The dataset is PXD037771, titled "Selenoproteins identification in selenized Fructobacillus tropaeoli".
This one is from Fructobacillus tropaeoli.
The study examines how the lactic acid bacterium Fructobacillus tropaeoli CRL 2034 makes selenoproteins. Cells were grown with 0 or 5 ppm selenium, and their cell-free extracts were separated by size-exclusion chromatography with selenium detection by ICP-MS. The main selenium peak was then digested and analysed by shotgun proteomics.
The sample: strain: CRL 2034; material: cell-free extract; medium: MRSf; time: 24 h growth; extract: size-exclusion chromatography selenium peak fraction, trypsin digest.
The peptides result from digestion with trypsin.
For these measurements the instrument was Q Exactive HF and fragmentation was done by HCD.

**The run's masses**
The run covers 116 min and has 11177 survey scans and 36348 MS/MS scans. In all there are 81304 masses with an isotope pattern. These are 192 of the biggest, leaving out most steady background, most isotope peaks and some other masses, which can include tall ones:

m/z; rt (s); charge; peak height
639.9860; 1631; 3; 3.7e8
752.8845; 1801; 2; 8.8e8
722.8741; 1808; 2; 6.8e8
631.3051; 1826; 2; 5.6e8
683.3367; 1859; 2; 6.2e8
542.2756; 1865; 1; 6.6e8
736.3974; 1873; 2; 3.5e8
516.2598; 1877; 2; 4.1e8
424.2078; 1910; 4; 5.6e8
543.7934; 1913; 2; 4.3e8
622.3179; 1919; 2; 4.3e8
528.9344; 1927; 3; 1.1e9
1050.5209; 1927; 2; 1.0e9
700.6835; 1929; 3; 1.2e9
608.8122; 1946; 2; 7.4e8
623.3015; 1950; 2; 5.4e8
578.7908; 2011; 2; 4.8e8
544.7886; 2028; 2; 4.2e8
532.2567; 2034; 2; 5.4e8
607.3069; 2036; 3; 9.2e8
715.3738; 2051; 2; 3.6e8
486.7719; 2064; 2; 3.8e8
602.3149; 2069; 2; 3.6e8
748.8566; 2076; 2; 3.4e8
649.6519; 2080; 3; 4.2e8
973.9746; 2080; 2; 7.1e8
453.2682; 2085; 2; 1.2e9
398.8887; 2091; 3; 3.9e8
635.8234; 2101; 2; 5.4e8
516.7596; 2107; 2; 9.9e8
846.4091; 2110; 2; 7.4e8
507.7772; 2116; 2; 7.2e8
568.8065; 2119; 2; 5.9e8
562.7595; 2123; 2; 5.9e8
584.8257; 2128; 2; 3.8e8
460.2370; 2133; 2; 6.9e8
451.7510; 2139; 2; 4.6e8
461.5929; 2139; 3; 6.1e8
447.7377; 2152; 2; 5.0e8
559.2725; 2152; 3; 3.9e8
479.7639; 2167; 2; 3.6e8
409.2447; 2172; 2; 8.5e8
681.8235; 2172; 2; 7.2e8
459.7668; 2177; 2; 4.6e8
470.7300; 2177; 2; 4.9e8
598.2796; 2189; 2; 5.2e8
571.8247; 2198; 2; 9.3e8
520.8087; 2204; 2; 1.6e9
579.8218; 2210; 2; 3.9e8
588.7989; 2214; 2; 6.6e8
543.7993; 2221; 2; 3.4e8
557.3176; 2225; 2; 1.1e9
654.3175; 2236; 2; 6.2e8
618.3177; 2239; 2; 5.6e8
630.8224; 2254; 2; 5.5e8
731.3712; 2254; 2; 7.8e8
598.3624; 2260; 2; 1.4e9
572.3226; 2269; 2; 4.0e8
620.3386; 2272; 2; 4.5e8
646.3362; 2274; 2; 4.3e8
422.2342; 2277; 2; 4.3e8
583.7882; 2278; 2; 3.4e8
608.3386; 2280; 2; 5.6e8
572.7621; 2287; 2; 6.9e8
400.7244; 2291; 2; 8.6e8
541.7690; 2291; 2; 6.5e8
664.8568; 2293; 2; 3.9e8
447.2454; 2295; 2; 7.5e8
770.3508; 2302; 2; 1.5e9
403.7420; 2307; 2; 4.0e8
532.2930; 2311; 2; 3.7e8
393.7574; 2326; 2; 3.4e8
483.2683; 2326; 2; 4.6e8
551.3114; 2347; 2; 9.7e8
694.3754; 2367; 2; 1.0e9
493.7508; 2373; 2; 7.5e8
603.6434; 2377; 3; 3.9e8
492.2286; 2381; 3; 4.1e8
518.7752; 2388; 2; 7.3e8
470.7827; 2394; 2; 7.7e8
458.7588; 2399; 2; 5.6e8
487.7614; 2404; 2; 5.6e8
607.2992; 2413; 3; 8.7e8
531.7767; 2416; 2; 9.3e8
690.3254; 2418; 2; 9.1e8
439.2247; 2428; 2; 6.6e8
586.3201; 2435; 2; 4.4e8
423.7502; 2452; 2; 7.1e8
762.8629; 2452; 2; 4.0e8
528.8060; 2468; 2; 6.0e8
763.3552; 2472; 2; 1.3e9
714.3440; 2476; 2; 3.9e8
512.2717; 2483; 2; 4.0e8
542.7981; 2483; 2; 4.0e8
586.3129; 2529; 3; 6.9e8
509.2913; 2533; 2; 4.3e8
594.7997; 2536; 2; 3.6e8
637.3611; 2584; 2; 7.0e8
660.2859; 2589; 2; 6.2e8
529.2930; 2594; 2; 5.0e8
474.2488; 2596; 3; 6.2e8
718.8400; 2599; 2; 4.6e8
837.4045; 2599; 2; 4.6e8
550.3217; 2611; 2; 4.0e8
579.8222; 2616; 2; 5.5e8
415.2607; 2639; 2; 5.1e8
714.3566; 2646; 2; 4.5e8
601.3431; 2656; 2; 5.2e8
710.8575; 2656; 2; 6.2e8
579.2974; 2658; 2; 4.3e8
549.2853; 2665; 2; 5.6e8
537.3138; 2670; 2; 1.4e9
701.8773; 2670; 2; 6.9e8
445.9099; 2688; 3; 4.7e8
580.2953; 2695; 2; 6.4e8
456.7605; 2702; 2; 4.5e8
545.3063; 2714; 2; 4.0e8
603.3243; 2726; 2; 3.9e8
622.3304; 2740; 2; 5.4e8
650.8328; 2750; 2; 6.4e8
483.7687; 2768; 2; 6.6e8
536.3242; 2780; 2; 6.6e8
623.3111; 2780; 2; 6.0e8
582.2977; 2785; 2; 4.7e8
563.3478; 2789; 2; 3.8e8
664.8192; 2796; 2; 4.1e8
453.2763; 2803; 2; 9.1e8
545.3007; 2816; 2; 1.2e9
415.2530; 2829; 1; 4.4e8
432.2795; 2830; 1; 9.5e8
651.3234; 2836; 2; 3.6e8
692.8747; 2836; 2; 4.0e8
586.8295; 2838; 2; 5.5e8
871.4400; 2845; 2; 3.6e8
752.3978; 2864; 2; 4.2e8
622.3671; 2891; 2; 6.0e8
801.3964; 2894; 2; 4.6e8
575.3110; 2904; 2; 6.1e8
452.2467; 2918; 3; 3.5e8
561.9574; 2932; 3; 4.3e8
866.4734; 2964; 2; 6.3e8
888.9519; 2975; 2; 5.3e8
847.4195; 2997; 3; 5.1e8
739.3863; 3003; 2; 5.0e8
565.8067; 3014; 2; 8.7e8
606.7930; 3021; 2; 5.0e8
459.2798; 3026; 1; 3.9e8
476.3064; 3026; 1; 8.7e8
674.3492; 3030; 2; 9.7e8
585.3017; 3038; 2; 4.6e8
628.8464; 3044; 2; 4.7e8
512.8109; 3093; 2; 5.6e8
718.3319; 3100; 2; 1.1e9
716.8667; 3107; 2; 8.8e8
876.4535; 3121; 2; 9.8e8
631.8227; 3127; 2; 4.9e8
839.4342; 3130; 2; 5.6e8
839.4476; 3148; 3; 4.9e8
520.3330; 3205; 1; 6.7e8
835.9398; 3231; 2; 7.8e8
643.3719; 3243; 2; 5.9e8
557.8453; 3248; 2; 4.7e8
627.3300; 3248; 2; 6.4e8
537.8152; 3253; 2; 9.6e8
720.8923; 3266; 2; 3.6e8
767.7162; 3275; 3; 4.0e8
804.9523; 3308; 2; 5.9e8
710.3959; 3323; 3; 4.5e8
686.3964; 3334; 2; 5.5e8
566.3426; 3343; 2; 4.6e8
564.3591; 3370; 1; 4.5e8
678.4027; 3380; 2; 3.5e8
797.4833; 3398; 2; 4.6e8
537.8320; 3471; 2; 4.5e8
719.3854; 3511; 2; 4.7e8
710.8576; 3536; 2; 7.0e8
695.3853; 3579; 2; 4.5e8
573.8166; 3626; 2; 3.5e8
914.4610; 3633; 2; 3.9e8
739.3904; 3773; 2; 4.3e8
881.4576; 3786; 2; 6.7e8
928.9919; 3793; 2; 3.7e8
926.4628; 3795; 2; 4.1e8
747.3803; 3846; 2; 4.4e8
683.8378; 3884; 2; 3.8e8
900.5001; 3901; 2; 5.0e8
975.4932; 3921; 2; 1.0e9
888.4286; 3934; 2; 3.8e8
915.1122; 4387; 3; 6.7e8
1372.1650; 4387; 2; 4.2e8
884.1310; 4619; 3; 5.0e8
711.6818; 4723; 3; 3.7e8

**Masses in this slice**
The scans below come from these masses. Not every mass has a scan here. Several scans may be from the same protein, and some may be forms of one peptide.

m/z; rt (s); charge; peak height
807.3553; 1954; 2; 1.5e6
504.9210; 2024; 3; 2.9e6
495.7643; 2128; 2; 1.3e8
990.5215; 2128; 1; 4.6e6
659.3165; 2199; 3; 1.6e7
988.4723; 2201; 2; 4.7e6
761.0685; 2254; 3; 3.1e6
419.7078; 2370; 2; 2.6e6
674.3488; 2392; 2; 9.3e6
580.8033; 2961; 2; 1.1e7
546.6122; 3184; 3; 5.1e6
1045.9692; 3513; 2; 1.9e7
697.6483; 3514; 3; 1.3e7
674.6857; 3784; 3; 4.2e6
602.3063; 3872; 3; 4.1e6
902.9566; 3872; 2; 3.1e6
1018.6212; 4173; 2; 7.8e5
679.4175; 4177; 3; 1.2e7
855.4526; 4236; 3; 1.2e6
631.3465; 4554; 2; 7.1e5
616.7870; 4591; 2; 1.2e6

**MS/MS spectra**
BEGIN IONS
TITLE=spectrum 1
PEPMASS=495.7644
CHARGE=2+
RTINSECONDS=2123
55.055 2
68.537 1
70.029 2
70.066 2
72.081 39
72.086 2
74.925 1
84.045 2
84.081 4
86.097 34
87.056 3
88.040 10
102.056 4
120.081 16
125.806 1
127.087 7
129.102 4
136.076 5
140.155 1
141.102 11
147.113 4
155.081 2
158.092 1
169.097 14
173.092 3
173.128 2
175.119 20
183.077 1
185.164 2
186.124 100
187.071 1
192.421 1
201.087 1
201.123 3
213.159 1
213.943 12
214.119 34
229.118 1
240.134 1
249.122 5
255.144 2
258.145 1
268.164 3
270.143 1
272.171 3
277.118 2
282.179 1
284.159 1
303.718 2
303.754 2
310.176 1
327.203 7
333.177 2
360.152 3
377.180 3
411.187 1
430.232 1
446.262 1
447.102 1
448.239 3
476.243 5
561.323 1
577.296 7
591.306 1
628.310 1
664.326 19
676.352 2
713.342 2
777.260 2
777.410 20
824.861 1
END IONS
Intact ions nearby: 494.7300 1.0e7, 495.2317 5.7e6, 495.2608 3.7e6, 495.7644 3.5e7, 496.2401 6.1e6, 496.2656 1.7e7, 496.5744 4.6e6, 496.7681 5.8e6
Sequences that fit:
1. NVLSTVSDR (almost certain)
Protein: VIT1/CCC1 family (Ccc1) (R53137_KAKDMLNK_01327, A0ABM9MZL0)
Matched peaks: 186.124 = a2 | 72.081 = Imm-V | 214.119 = b2 | 86.097 = Imm-L/I | 777.410 = y7 | 175.119 = y1 | 664.326 = y6 | 88.040 = Imm-D | 327.203 = b3 | 577.296 = y5 | 476.243 = y4 | 377.180 = y3 | 360.152 = y3-NH3 | 201.123 = internal LS | 87.056 = a1 | 185.164 = internal VL-CO | 173.128 = internal LS-CO | 310.176 = b3-NH3 | 158.092 = y1-NH3 | 213.159 = internal VL | 430.232 = y8-NH3++

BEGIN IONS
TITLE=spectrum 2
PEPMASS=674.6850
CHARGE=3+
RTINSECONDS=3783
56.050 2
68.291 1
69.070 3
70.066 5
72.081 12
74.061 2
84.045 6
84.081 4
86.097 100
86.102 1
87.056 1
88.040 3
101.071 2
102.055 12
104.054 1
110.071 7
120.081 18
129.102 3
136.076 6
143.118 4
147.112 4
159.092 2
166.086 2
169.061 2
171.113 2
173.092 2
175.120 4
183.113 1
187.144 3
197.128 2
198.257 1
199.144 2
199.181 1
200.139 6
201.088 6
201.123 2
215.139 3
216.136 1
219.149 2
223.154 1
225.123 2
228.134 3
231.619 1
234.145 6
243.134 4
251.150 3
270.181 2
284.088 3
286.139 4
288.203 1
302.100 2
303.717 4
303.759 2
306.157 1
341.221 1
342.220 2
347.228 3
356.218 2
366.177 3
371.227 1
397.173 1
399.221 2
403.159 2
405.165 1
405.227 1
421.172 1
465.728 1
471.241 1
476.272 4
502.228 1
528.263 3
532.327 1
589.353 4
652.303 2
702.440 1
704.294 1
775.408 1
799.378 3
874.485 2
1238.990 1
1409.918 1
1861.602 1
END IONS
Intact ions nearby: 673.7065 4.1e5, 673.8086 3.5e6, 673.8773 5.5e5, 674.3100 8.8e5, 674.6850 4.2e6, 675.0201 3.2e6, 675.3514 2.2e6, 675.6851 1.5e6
Sequences that fit:
1. LDHPDGSLAEIGDILEISK (highly likely)
Protein: Probable cell division protein WhiA (whiA, A0A3F3H0A6)
Matched peaks: 86.097 = Imm-L/I | 102.055 = Imm-E | 110.071 = Imm-H | 201.088 = internal AE | 84.045 = Imm-E-H2O | 234.145 = y2 | 70.066 = Imm-P | 147.112 = y1 | 476.272 = y4 | 84.081 = Imm-K-NH3 | 286.139 = internal IGD | 589.353 = y5 | 143.118 = internal IG-CO | 243.134 = internal EI | 129.102 = y1-H2O | 347.228 = y3 | 366.177 = b3 | 215.139 = internal EI-CO | 88.040 = Imm-D | 74.061 = y1++ | 171.113 = internal IG | 173.092 = internal AE-CO | 874.485 = y8 | 225.123 = internal EI-H2O | 399.221 = internal IGDI | 201.123 = a2 | 356.218 = internal ILE | 702.440 = y6 | 216.136 = y2-H2O | 704.294 = b7-H2O

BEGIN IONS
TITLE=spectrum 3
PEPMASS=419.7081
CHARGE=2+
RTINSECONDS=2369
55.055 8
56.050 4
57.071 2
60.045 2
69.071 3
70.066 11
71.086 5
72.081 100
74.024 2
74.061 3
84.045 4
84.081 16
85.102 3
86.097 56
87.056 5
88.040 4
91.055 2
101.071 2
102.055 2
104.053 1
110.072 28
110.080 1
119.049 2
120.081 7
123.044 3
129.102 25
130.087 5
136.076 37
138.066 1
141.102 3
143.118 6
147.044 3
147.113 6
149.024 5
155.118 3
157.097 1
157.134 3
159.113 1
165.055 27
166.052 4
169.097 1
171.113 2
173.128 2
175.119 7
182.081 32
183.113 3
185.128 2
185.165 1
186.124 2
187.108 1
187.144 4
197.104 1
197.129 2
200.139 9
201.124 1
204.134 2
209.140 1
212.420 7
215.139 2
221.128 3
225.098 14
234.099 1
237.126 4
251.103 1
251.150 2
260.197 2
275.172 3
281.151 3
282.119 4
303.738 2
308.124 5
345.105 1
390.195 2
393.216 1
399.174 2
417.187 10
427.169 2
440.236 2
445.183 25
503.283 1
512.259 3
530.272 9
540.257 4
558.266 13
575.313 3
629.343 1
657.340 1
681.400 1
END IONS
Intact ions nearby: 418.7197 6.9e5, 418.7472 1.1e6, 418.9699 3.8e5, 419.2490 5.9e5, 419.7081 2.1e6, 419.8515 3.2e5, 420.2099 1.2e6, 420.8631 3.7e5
Sequences that fit:
1. HSGYIVY (highly likely)
Protein: Probable cell division protein WhiA (whiA, A0A3F3H0A6)
Matched peaks: 72.081 = Imm-V | 86.097 = Imm-L/I | 136.076 = Imm-Y | 182.081 = y1 | 110.072 = Imm-H | 445.183 = b4 | 225.098 = b2 | 558.266 = b5 | 417.187 = a4 | 530.272 = a5 | 308.124 = internal SGY | 540.257 = b5-H2O | 282.119 = b3 | 281.151 = y2 | 427.169 = b4-H2O | 60.045 = Imm-S | 657.340 = b6 | 197.104 = a2 | 629.343 = a6

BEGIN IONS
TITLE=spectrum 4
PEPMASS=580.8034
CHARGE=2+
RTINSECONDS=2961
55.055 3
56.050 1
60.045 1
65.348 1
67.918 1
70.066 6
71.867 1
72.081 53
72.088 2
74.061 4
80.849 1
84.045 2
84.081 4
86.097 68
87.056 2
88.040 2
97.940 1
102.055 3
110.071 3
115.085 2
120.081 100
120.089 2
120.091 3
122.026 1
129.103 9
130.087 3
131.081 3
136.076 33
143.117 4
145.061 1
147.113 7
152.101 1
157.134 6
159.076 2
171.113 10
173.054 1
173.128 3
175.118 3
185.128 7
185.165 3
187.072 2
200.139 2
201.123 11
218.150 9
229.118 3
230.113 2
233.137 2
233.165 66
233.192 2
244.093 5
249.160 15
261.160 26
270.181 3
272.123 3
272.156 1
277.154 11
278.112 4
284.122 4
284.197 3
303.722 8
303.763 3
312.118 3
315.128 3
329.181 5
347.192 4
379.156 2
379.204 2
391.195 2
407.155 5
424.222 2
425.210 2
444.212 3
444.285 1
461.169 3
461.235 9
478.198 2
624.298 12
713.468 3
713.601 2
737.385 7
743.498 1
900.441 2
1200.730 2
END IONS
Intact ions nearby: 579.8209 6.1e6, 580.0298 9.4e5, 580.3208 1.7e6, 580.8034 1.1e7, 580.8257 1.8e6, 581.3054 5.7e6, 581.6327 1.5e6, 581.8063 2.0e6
Sequences that fit:
1. FLYLYNEAK (almost certain)
Protein: DUF2508 family protein (FTRO_0070830, A0A3F3HGC7)
Matched peaks: 120.081 = Imm-F | 86.097 = Imm-L/I | 233.165 = a2 | 136.076 = Imm-Y | 261.160 = b2 | 249.160 = internal LY-CO | 624.298 = y5 | 201.123 = y2-NH3 | 277.154 = internal LY | 461.235 = y4 | 218.150 = y2 | 129.103 = y1-H2O | 147.113 = y1 | 737.385 = y6 | 407.155 = internal YNE | 244.093 = internal NE | 329.181 = y3-H2O | 84.081 = Imm-K-NH3 | 278.112 = internal YN | 347.192 = y3 | 102.055 = Imm-E | 444.212 = y4-NH3 | 130.087 = y1-NH3 | 315.128 = internal NEA | 424.222 = b3 | 200.139 = y2-H2O | 391.195 = internal LYN | 900.441 = y7 | 84.045 = Imm-E-H2O | 87.056 = Imm-N

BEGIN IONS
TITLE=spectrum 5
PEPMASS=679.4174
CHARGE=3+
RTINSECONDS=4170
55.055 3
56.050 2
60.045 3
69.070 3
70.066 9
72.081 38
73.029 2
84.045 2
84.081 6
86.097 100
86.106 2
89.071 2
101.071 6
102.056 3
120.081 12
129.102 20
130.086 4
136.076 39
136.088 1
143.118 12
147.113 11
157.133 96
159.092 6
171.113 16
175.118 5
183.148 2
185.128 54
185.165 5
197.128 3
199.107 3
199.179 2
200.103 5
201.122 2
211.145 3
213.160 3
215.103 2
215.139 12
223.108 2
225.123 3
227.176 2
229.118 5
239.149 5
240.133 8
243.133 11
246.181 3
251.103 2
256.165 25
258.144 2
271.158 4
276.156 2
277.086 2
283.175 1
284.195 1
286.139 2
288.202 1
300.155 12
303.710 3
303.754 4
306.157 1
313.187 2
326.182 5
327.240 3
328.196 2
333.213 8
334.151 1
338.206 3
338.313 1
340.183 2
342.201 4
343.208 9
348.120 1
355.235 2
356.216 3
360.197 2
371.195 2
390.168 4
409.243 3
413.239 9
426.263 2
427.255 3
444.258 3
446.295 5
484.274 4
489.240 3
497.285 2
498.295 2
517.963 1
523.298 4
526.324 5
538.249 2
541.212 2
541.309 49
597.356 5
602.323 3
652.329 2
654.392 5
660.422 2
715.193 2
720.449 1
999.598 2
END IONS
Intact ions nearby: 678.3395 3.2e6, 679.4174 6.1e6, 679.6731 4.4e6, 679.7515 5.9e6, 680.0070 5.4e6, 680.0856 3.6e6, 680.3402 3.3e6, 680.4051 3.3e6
Sequences that fit:
1. AIAVELLAQKPLETILSVK (almost certain)
Protein: VIT1/CCC1 family (Ccc1) (R53137_KAKDMLNK_01327, A0ABM9MZL0)
Matched peaks: 86.097 = Imm-L/I | 157.133 = a2 | 185.128 = b2 | 72.081 = Imm-V | 256.165 = b3 | 129.102 = y1-H2O | 171.113 = internal AV | 300.155 = internal AVE | 143.118 = internal AV-CO | 215.139 = y4-NH3++ | 243.133 = internal EL | 147.113 = y1 | 413.239 = internal IAVE | 70.066 = Imm-P | 333.213 = y3 | 101.071 = Imm-Q | 84.081 = Imm-K-NH3 | 229.118 = internal VE | 446.295 = y4 | 200.103 = internal AQ | 597.356 = b6 | 484.274 = b5 | 342.201 = internal VEL | 130.086 = y1-NH3 | 327.240 = a4 | 246.181 = y2 | 356.216 = internal ELL | 225.123 = internal EL-H2O | 427.255 = internal ELLA | 338.206 = internal ELL-H2O | 211.145 = internal PL | 102.056 = Imm-E | 60.045 = Imm-S | 227.176 = internal LL | 84.045 = Imm-E-H2O | 660.422 = y6 | 328.196 = internal AQK | 355.235 = b4 | 999.598 = y9 | 313.187 = internal LAQ | 183.148 = internal PL-CO | 201.122 = internal LS | 199.179 = internal LL-CO | 720.449 = y13++ | 284.195 = internal IAV
Looks chimeric with: VIM[Oxidation]ELMDAVDSYIPTPAR (3+), giving 175.118 = y1 | 213.160 = b2 | 343.208 = y3 | 360.197 = b3 | 444.258 = y4 | 489.240 = b4 | 541.309 = y5 | 602.323 = b5 | 654.392 = y6

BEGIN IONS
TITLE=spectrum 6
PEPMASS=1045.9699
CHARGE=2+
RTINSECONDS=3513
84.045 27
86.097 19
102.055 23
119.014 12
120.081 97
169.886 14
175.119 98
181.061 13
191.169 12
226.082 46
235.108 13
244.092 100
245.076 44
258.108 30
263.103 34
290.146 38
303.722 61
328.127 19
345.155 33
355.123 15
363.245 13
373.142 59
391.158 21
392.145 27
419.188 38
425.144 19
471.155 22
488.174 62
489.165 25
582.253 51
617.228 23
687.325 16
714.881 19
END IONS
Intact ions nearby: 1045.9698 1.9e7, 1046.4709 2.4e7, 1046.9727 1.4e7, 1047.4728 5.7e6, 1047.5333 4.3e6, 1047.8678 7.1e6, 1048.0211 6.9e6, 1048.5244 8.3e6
Sequences that fit:
1. ENFDEQLATVQAYYEDR (highly likely)
Protein: VIT1/CCC1 family (Ccc1) (R53137_KAKDMLNK_01327, A0ABM9MZL0)
Matched peaks: 244.092 = b2 | 175.119 = y1 | 120.081 = Imm-F | 488.174 = b4-H2O | 582.253 = y4 | 226.082 = b2-H2O | 245.076 = internal DE | 290.146 = y2 | 419.188 = y3 | 263.103 = internal FD | 258.108 = internal EQ | 392.145 = internal FDE | 84.045 = Imm-E-H2O | 489.165 = b4-NH3 | 102.055 = a1 | 391.158 = b3 | 86.097 = Imm-L/I | 235.108 = internal AY

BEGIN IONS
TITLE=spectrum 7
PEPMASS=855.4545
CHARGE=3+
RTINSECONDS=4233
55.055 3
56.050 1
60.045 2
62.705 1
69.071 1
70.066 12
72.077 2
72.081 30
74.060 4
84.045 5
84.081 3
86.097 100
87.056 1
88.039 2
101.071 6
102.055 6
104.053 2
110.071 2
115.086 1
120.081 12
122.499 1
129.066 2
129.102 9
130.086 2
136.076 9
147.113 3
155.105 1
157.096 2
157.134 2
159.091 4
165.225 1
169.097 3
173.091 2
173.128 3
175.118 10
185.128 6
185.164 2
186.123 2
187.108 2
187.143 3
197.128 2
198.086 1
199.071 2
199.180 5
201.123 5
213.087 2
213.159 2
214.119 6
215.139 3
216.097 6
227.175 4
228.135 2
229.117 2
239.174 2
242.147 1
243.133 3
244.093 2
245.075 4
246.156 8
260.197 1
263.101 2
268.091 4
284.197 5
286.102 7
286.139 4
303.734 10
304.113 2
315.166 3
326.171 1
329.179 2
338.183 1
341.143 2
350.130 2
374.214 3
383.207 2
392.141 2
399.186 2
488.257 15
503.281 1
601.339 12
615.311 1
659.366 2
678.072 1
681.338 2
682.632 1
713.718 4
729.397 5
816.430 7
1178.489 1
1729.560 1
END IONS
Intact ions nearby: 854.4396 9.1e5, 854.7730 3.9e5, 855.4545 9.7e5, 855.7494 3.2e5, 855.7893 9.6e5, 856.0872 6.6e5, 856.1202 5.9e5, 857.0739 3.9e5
Sequences that fit:
1. VNTGFLKEEFDELLLSQINQAR (highly likely)
Protein: DUF2508 family protein (FTRO_0070830, A0A3F3HGC7)
Matched peaks: 86.097 = Imm-L/I | 72.081 = Imm-V | 488.257 = y4 | 120.081 = Imm-F | 601.339 = y5 | 175.118 = y1 | 246.156 = y2 | 816.430 = y7 | 101.071 = Imm-Q | 102.055 = Imm-E | 216.097 = internal NT | 214.119 = b2 | 201.123 = internal LS | 729.397 = y6 | 199.180 = internal LL-CO | 84.045 = Imm-E-H2O | 74.060 = Imm-T | 227.175 = internal LL | 245.075 = internal DE | 315.166 = b3 | 173.128 = internal LS-CO | 374.214 = y3 | 84.081 = Imm-K-NH3 | 243.133 = internal EL | 215.139 = internal EL-CO | 60.045 = Imm-S | 263.101 = internal FD | 186.123 = a2 | 228.135 = internal IN | 329.179 = internal LSQ | 88.039 = Imm-D | 615.311 = b6-NH3 | 198.086 = internal NT-H2O | 87.056 = Imm-N | 242.147 = internal QI

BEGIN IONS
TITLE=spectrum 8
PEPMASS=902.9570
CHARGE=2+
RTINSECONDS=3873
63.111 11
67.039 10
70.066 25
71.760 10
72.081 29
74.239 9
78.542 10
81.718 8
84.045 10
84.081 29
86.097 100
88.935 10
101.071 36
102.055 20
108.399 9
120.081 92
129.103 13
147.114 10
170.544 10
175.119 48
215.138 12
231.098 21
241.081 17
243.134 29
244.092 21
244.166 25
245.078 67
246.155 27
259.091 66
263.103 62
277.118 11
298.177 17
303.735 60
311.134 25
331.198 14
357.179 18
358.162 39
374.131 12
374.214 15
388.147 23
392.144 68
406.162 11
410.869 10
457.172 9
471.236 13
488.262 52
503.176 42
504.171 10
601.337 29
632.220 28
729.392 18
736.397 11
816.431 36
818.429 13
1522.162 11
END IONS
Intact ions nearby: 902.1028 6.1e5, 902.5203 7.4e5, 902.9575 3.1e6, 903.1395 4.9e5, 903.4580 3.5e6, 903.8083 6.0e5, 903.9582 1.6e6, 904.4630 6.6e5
Compared with scan 7, the neutral mass is about 759.44 Da lighter. The peaks in common include scan 7's y1, y2, y3, y4, y5, y6 and y7.
Sequences that fit:
1. EEFDELLLSQINQAR (almost certain)
Protein: DUF2508 family protein (FTRO_0070830, A0A3F3HGC7)
Matched peaks: 86.097 = Imm-L/I | 120.081 = Imm-F | 392.144 = internal EFD | 245.078 = internal DE | 259.091 = b2 | 263.103 = internal FD | 488.262 = y4 | 175.119 = y1 | 503.176 = b4-H2O | 358.162 = internal DEL | 101.071 = Imm-Q | 816.431 = y7 | 601.337 = y5 | 243.134 = internal EL | 632.220 = b5-H2O | 246.155 = y2 | 388.147 = b3-H2O | 231.098 = a2 | 102.055 = a1 | 729.392 = y6 | 241.081 = b2-H2O | 374.214 = y3 | 215.138 = internal EL-CO | 374.131 = internal EFD-H2O | 406.162 = b3 | 277.118 = internal EF | 84.045 = Imm-E-H2O

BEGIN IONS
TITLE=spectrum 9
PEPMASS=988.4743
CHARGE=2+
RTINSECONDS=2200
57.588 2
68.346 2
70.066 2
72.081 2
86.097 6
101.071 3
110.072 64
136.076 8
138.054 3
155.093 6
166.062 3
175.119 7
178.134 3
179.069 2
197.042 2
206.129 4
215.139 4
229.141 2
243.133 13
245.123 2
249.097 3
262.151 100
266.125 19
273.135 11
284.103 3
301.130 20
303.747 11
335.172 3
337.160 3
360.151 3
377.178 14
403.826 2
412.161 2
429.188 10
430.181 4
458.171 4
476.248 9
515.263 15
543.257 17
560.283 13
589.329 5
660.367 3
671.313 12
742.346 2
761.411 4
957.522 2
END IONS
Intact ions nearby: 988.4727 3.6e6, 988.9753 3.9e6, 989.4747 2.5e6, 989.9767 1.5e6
Sequences that fit:
1. LEYHQAQESETALVDSR (almost certain)
Protein: DUF2508 family protein (FTRO_0070830, A0A3F3HGC7)
Matched peaks: 262.151 = y2 | 110.072 = Imm-H | 301.130 = internal YH | 266.125 = internal HQ | 543.257 = b4 | 515.263 = a4 | 377.178 = y3 | 243.133 = b2 | 671.313 = b5 | 273.135 = internal YH-CO | 429.188 = internal YHQ | 476.248 = y4 | 136.076 = Imm-Y | 175.119 = y1 | 86.097 = Imm-L/I | 589.329 = y5 | 215.139 = a2 | 761.411 = y7 | 337.160 = internal HQA | 660.367 = y6 | 101.071 = Imm-Q | 360.151 = y3-NH3 | 245.123 = y2-NH3 | 742.346 = b6 | 72.081 = Imm-V

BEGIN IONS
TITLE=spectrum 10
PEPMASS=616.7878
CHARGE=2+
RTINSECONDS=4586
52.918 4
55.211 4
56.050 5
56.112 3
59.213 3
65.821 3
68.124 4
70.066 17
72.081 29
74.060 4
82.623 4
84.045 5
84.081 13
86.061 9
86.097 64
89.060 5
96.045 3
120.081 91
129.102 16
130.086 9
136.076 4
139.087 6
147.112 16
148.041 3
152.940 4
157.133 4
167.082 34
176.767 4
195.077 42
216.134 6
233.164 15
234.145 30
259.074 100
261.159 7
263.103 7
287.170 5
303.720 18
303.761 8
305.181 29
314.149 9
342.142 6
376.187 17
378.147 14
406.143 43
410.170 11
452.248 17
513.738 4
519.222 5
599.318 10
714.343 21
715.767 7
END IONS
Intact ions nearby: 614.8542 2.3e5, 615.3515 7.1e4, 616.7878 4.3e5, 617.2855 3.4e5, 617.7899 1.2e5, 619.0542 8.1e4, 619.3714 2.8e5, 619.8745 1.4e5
Sequences that fit:
1. [Gln->pyro-Glu]-QM[Oxidation]FLDFFASK (almost certain)
Protein: Alanine--tRNA ligase (alaS, A0ABM9MYZ5)
Matched peaks: 259.074 = b2 | 120.081 = Imm-F | 86.097 = Imm-L/I | 406.143 = b3 | 195.077 = b2-CH4SO | 234.145 = y2 | 305.181 = y3 | 714.343 = y6 | 376.187 = internal FLD | 452.248 = y4 | 147.112 = y1 | 129.102 = y1-H2O | 233.164 = internal FL-CO | 378.147 = a3 | 84.081 = Imm-K-NH3 | 410.170 = internal DFF | 599.318 = y5 | 130.086 = y1-NH3 | 263.103 = internal DF | 261.159 = internal FL | 216.134 = y2-H2O | 342.142 = b3-CH4SO | 287.170 = y3-H2O | 519.222 = b4 | 84.045 = a1

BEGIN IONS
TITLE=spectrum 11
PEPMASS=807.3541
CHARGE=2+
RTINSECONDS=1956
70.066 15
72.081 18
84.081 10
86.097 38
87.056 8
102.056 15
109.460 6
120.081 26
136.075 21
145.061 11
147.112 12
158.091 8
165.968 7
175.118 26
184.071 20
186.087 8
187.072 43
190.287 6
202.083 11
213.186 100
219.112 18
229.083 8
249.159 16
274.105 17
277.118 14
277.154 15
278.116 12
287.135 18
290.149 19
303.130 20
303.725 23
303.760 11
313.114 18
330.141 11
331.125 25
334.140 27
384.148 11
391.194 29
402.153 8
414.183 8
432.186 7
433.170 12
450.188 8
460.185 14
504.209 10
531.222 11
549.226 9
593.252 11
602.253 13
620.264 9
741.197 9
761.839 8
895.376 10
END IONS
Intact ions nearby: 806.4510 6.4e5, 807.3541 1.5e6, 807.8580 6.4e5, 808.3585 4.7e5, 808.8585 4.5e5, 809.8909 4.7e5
Sequences that fit:
1. GSGEFAAVSSQSDSER (almost certain)
Protein: VIT1/CCC1 family (Ccc1) (R53137_KAKDMLNK_01327, A0ABM9MZL0)
Matched peaks: 391.194 = y3 | 334.140 = internal GEF | 120.081 = Imm-F | 175.118 = y1 | 331.125 = b4 | 184.071 = b3-H2O | 303.130 = a4 | 290.149 = internal FAA | 72.081 = Imm-V | 313.114 = b4-H2O | 287.135 = y2-NH3 | 274.105 = internal SGE | 102.056 = Imm-E | 460.185 = b5-H2O | 602.253 = b7-H2O | 145.061 = b2 | 202.083 = b3 | 531.222 = b6-H2O | 593.252 = y5 | 895.376 = y8 | 620.264 = b7 | 549.226 = b6 | 158.091 = y1-NH3

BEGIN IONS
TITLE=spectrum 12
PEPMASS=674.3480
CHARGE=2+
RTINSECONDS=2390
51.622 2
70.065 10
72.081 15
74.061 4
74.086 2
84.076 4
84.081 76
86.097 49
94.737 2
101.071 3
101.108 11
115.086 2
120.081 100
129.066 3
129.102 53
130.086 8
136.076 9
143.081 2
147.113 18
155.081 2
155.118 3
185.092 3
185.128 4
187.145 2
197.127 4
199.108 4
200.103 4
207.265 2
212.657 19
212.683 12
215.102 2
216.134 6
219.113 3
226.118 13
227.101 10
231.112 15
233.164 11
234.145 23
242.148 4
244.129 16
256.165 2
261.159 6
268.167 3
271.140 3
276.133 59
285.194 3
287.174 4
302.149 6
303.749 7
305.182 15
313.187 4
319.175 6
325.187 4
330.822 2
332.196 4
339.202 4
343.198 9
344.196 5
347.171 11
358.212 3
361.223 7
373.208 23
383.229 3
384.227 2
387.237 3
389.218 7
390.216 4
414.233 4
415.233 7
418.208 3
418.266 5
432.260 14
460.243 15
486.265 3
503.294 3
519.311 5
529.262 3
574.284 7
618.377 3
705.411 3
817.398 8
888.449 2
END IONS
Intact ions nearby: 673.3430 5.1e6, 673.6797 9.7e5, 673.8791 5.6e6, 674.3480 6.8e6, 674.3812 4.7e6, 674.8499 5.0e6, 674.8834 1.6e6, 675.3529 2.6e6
Sequences that fit:
1. GAFLAAGSVNSPEK (almost certain)
Protein: Probable cell division protein WhiA (whiA, A0A3F3H0A6)
Matched peaks: 120.081 = Imm-F | 84.081 = Imm-K-NH3 | 276.133 = b3 | 129.102 = y1-H2O | 86.097 = Imm-L/I | 373.208 = y3 | 147.113 = y1 | 460.243 = y4 | 72.081 = Imm-V | 101.108 = Imm-K | 70.065 = Imm-P | 130.086 = y1-NH3 | 817.398 = y8 | 361.223 = a4 | 389.218 = b4 | 574.284 = y5 | 313.187 = internal LAAG | 332.196 = internal AFL | 200.103 = internal AAG | 129.066 = b2 | 101.071 = a2 | 888.449 = b10 | 256.165 = internal LAA
Looks chimeric with: KDVADLSVTIASK (2+), giving 234.145 = y2 | 244.129 = b2 | 305.182 = y3 | 343.198 = b3 | 414.233 = b4 | 418.266 = y4 | 519.311 = y5 | 529.262 = b5 | 705.411 = y7

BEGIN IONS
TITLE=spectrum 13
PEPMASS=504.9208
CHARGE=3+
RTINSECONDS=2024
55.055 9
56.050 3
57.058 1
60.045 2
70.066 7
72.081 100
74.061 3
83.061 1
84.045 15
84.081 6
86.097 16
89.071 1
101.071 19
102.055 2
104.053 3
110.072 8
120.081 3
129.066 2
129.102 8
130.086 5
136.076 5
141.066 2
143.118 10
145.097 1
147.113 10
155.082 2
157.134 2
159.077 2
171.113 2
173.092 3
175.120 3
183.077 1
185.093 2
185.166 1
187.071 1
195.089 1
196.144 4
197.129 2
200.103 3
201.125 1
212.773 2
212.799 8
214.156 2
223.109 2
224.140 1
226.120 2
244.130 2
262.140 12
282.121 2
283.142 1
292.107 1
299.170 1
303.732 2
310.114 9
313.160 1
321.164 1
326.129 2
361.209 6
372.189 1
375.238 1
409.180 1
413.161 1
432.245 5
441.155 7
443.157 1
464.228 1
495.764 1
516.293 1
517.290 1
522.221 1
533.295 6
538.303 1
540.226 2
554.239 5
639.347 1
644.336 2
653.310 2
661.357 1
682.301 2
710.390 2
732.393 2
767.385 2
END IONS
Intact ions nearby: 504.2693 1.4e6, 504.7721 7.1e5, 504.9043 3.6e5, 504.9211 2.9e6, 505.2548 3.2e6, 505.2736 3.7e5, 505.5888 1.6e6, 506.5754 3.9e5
Sequences that fit:
1. VN[Deamidated]GHMIQAQTAVDK (highly likely)
Protein: DUF2508 family protein (FTRO_0070830, A0A3F3HGC7)
Matched peaks: 72.081 = Imm-V | 101.071 = Imm-Q | 86.097 = Imm-L/I | 84.045 = Imm-Q-NH3 | 262.140 = y2 | 143.118 = internal AV-CO | 147.113 = y1 | 310.114 = internal N[Deamidated]GH | 129.102 = y1-H2O | 110.072 = Imm-H | 441.155 = internal N[Deamidated]GHM | 84.081 = Imm-K-NH3 | 533.295 = y5 | 361.209 = y3 | 130.086 = y1-NH3 | 432.245 = y4 | 200.103 = internal QA | 74.061 = y1++ | 173.092 = internal TA | 104.053 = Imm-M | 540.226 = b5 | 244.130 = a3 | 732.393 = y7 | 171.113 = internal AV | 653.310 = b6 | 155.082 = internal TA-H2O | 326.129 = internal GHM | 644.336 = y6-NH3 | 145.097 = internal TA-CO | 409.180 = b4 | 372.189 = internal AQTA | 522.221 = b5-H2O | 661.357 = y6 | 195.089 = internal GH

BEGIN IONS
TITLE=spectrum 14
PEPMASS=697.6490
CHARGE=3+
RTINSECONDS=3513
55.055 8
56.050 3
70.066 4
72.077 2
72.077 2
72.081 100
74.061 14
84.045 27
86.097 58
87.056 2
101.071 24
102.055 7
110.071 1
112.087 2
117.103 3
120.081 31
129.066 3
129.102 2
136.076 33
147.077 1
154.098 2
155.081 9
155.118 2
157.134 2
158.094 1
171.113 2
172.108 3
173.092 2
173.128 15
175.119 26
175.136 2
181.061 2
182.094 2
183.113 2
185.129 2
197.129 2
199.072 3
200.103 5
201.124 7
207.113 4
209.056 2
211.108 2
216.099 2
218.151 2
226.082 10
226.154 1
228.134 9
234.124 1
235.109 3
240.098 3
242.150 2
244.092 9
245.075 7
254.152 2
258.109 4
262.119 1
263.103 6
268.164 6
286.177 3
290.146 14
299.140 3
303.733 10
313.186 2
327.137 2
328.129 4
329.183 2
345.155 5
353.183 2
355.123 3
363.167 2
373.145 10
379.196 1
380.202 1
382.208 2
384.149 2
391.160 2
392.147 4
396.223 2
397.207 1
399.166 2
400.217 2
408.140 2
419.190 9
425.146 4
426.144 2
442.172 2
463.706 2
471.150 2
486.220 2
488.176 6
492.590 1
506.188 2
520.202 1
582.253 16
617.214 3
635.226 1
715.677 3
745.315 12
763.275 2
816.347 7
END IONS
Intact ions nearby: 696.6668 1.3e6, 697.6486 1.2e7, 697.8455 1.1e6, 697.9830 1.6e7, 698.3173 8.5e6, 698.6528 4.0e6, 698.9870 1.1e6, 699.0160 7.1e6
Same neutral mass as scan 6, in a different charge state and at about the same time. The peaks in common include scan 6's b2, b3, y1, y2, y3 and y4.
Sequences that fit:
1. ENFDEQLATVQAYYEDR (almost certain)
Protein: VIT1/CCC1 family (Ccc1) (R53137_KAKDMLNK_01327, A0ABM9MZL0)
Matched peaks: 72.081 = Imm-V | 86.097 = Imm-L/I | 136.076 = Imm-Y | 120.081 = Imm-F | 84.045 = Imm-E-H2O | 175.119 = y1 | 101.071 = Imm-Q | 582.253 = y4 | 173.128 = internal TV-CO | 74.061 = Imm-T | 290.146 = y2 | 745.315 = y5 | 226.082 = b2-H2O | 373.145 = b3-H2O | 228.134 = internal VQ | 155.081 = internal AT-H2O | 244.092 = b2 | 419.190 = y3 | 201.124 = internal TV | 816.347 = y6 | 102.055 = a1 | 245.075 = internal DE | 488.176 = b4-H2O | 263.103 = internal FD | 268.164 = internal LAT-H2O | 200.103 = internal QA | 392.147 = internal FDE | 258.109 = internal EQ | 207.113 = internal AY-CO | 235.109 = internal AY | 286.177 = internal LAT | 617.214 = b5-H2O | 172.108 = internal QA-CO | 240.098 = internal EQ-H2O | 216.099 = a2 | 506.188 = b4 | 363.167 = a3 | 173.092 = internal AT | 329.183 = internal TVQ | 242.150 = internal QL | 157.134 = internal LA-CO | 313.186 = internal QLA | 463.706 = y7-H2O++ | 391.160 = b3 | 87.056 = Imm-N | 408.140 = internal YED | 486.220 = internal DEQL | 112.087 = Imm-R-NH3 | 183.113 = internal TV-H2O | 185.129 = internal LA | 400.217 = internal ATVQ | 520.202 = internal FDEQ | 158.094 = y1-NH3 | 234.124 = internal NF-CO | 635.226 = b5 | 262.119 = internal NF

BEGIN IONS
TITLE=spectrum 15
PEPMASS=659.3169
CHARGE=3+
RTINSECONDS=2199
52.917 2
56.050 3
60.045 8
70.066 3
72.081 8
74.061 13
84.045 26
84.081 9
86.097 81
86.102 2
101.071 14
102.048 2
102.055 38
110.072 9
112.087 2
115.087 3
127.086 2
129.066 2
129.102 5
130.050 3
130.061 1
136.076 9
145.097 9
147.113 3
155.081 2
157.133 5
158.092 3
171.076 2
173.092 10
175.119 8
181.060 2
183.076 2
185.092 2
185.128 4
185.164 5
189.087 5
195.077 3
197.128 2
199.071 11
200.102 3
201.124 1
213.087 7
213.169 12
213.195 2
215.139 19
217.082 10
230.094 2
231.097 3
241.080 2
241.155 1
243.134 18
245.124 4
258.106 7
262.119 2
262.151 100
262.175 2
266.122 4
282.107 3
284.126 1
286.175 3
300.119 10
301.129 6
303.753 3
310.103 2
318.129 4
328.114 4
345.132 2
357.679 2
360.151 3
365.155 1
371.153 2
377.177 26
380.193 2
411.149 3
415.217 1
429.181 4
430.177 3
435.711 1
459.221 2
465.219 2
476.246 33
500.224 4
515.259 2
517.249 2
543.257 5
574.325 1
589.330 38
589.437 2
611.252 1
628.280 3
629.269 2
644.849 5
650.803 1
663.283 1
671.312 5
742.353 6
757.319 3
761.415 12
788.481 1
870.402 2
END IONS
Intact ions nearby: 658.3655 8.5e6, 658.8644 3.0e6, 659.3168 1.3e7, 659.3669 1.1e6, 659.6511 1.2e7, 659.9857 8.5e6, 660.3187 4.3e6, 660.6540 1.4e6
The same neutral mass as scan 9, in a different charge state and at about the same time. The peaks in common include scan 9's b5, b6, y1, y2, y3, y4, y5 and y7.
Sequences that fit:
1. LEYHQAQESETALVDSR (almost certain)
Protein: DUF2508 family protein (FTRO_0070830, A0A3F3HGC7)
Matched peaks: 262.151 = y2 | 86.097 = Imm-L/I | 589.330 = y5 | 102.055 = Imm-E | 476.246 = y4 | 377.177 = y3 | 84.045 = Imm-E-H2O | 215.139 = a2 | 243.134 = b2 | 101.071 = Imm-Q | 74.061 = Imm-T | 761.415 = y7 | 199.071 = internal ES-H2O | 173.092 = internal TA | 217.082 = internal ES | 300.119 = internal SET-H2O | 145.097 = internal TA-CO | 136.076 = Imm-Y | 110.072 = Imm-H | 175.119 = y1 | 60.045 = Imm-S | 72.081 = Imm-V | 213.087 = internal ET-H2O | 258.106 = internal QE | 301.129 = internal YH | 742.353 = b6 | 189.087 = internal ES-CO | 157.133 = internal AL-CO | 671.312 = b5 | 543.257 = b4 | 318.129 = internal SET | 185.128 = internal AL | 500.224 = internal YHQA | 266.122 = internal HQ | 245.124 = y2-NH3 | 286.175 = internal TAL | 360.151 = y3-NH3 | 231.097 = internal ET | 200.102 = internal QA | 158.092 = y1-NH3 | 459.221 = y4-NH3 | 155.081 = internal TA-H2O | 112.087 = Imm-R-NH3 | 465.219 = internal HQAQ | 515.259 = a4 | 870.402 = b7 | 415.217 = internal ETAL | 435.711 = b7++

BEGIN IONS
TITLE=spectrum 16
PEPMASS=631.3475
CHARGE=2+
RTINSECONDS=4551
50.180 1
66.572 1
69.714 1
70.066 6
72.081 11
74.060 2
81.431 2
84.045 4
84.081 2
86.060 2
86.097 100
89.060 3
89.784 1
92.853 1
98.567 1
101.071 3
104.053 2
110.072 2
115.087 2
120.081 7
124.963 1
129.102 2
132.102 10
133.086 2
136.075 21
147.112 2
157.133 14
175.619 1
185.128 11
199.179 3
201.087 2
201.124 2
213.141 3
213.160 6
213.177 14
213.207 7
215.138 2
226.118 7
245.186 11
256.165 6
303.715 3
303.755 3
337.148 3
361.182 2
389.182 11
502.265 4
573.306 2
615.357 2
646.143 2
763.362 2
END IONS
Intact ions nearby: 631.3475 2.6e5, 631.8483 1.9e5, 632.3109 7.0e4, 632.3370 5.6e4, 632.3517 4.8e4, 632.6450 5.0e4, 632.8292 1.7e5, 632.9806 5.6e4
Sequences that fit: none found

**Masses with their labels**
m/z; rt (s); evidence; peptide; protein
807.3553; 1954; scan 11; GSGEFAAVSSQSDSER; VIT1/CCC1 family (Ccc1) (A0ABM9MZL0)
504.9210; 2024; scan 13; VN[Deamidated]GHMIQAQTAVDK; DUF2508 family protein (A0A3F3HGC7)
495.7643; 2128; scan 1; NVLSTVSDR; VIT1/CCC1 family (Ccc1) (A0ABM9MZL0)
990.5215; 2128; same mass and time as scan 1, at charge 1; NVLSTVSDR; VIT1/CCC1 family (Ccc1) (A0ABM9MZL0)
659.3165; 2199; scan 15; LEYHQAQESETALVDSR; DUF2508 family protein (A0A3F3HGC7)
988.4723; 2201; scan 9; LEYHQAQESETALVDSR; DUF2508 family protein (A0A3F3HGC7)
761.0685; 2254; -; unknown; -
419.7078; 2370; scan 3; HSGYIVY; whiA
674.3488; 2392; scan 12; GAFLAAGSVNSPEK; whiA
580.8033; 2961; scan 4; FLYLYNEAK; DUF2508 family protein (A0A3F3HGC7)
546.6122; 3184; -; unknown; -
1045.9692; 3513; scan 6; ENFDEQLATVQAYYEDR; VIT1/CCC1 family (Ccc1) (A0ABM9MZL0)
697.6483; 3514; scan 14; ENFDEQLATVQAYYEDR; VIT1/CCC1 family (Ccc1) (A0ABM9MZL0)
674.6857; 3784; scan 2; LDHPDGSLAEIGDILEISK; whiA
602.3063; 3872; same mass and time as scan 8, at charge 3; EEFDELLLSQINQAR; DUF2508 family protein (A0A3F3HGC7)
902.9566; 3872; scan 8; EEFDELLLSQINQAR; DUF2508 family protein (A0A3F3HGC7)
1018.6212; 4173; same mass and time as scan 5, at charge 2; AIAVELLAQKPLETILSVK; VIT1/CCC1 family (Ccc1) (A0ABM9MZL0)
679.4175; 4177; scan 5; AIAVELLAQKPLETILSVK; VIT1/CCC1 family (Ccc1) (A0ABM9MZL0)
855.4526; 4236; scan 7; VNTGFLKEEFDELLLSQINQAR; DUF2508 family protein (A0A3F3HGC7)
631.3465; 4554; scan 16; unknown; -
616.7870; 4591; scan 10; [Gln->pyro-Glu]-QM[Oxidation]FLDFFASK; alaS

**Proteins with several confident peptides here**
- Scans 1, 5, 6, 11 and 14: 4 peptides of VIT1/CCC1 family (Ccc1) (R53137_KAKDMLNK_01327, A0ABM9MZL0). These scans cover residues 3-11, 75-90, 102-118 and 127-145 of its 238 residues.
- Scans 2, 3 and 12: 3 peptides of Probable cell division protein WhiA (whiA, A0A3F3H0A6). These scans cover residues 128-141, 176-182 and 268-286 of its 314 residues.
- Scans 4, 7, 8, 9, 13 and 15: 5 peptides of DUF2508 family protein (FTRO_0070830, A0A3F3HGC7). These scans cover residues 8-60 and 63-71 of its 88 residues.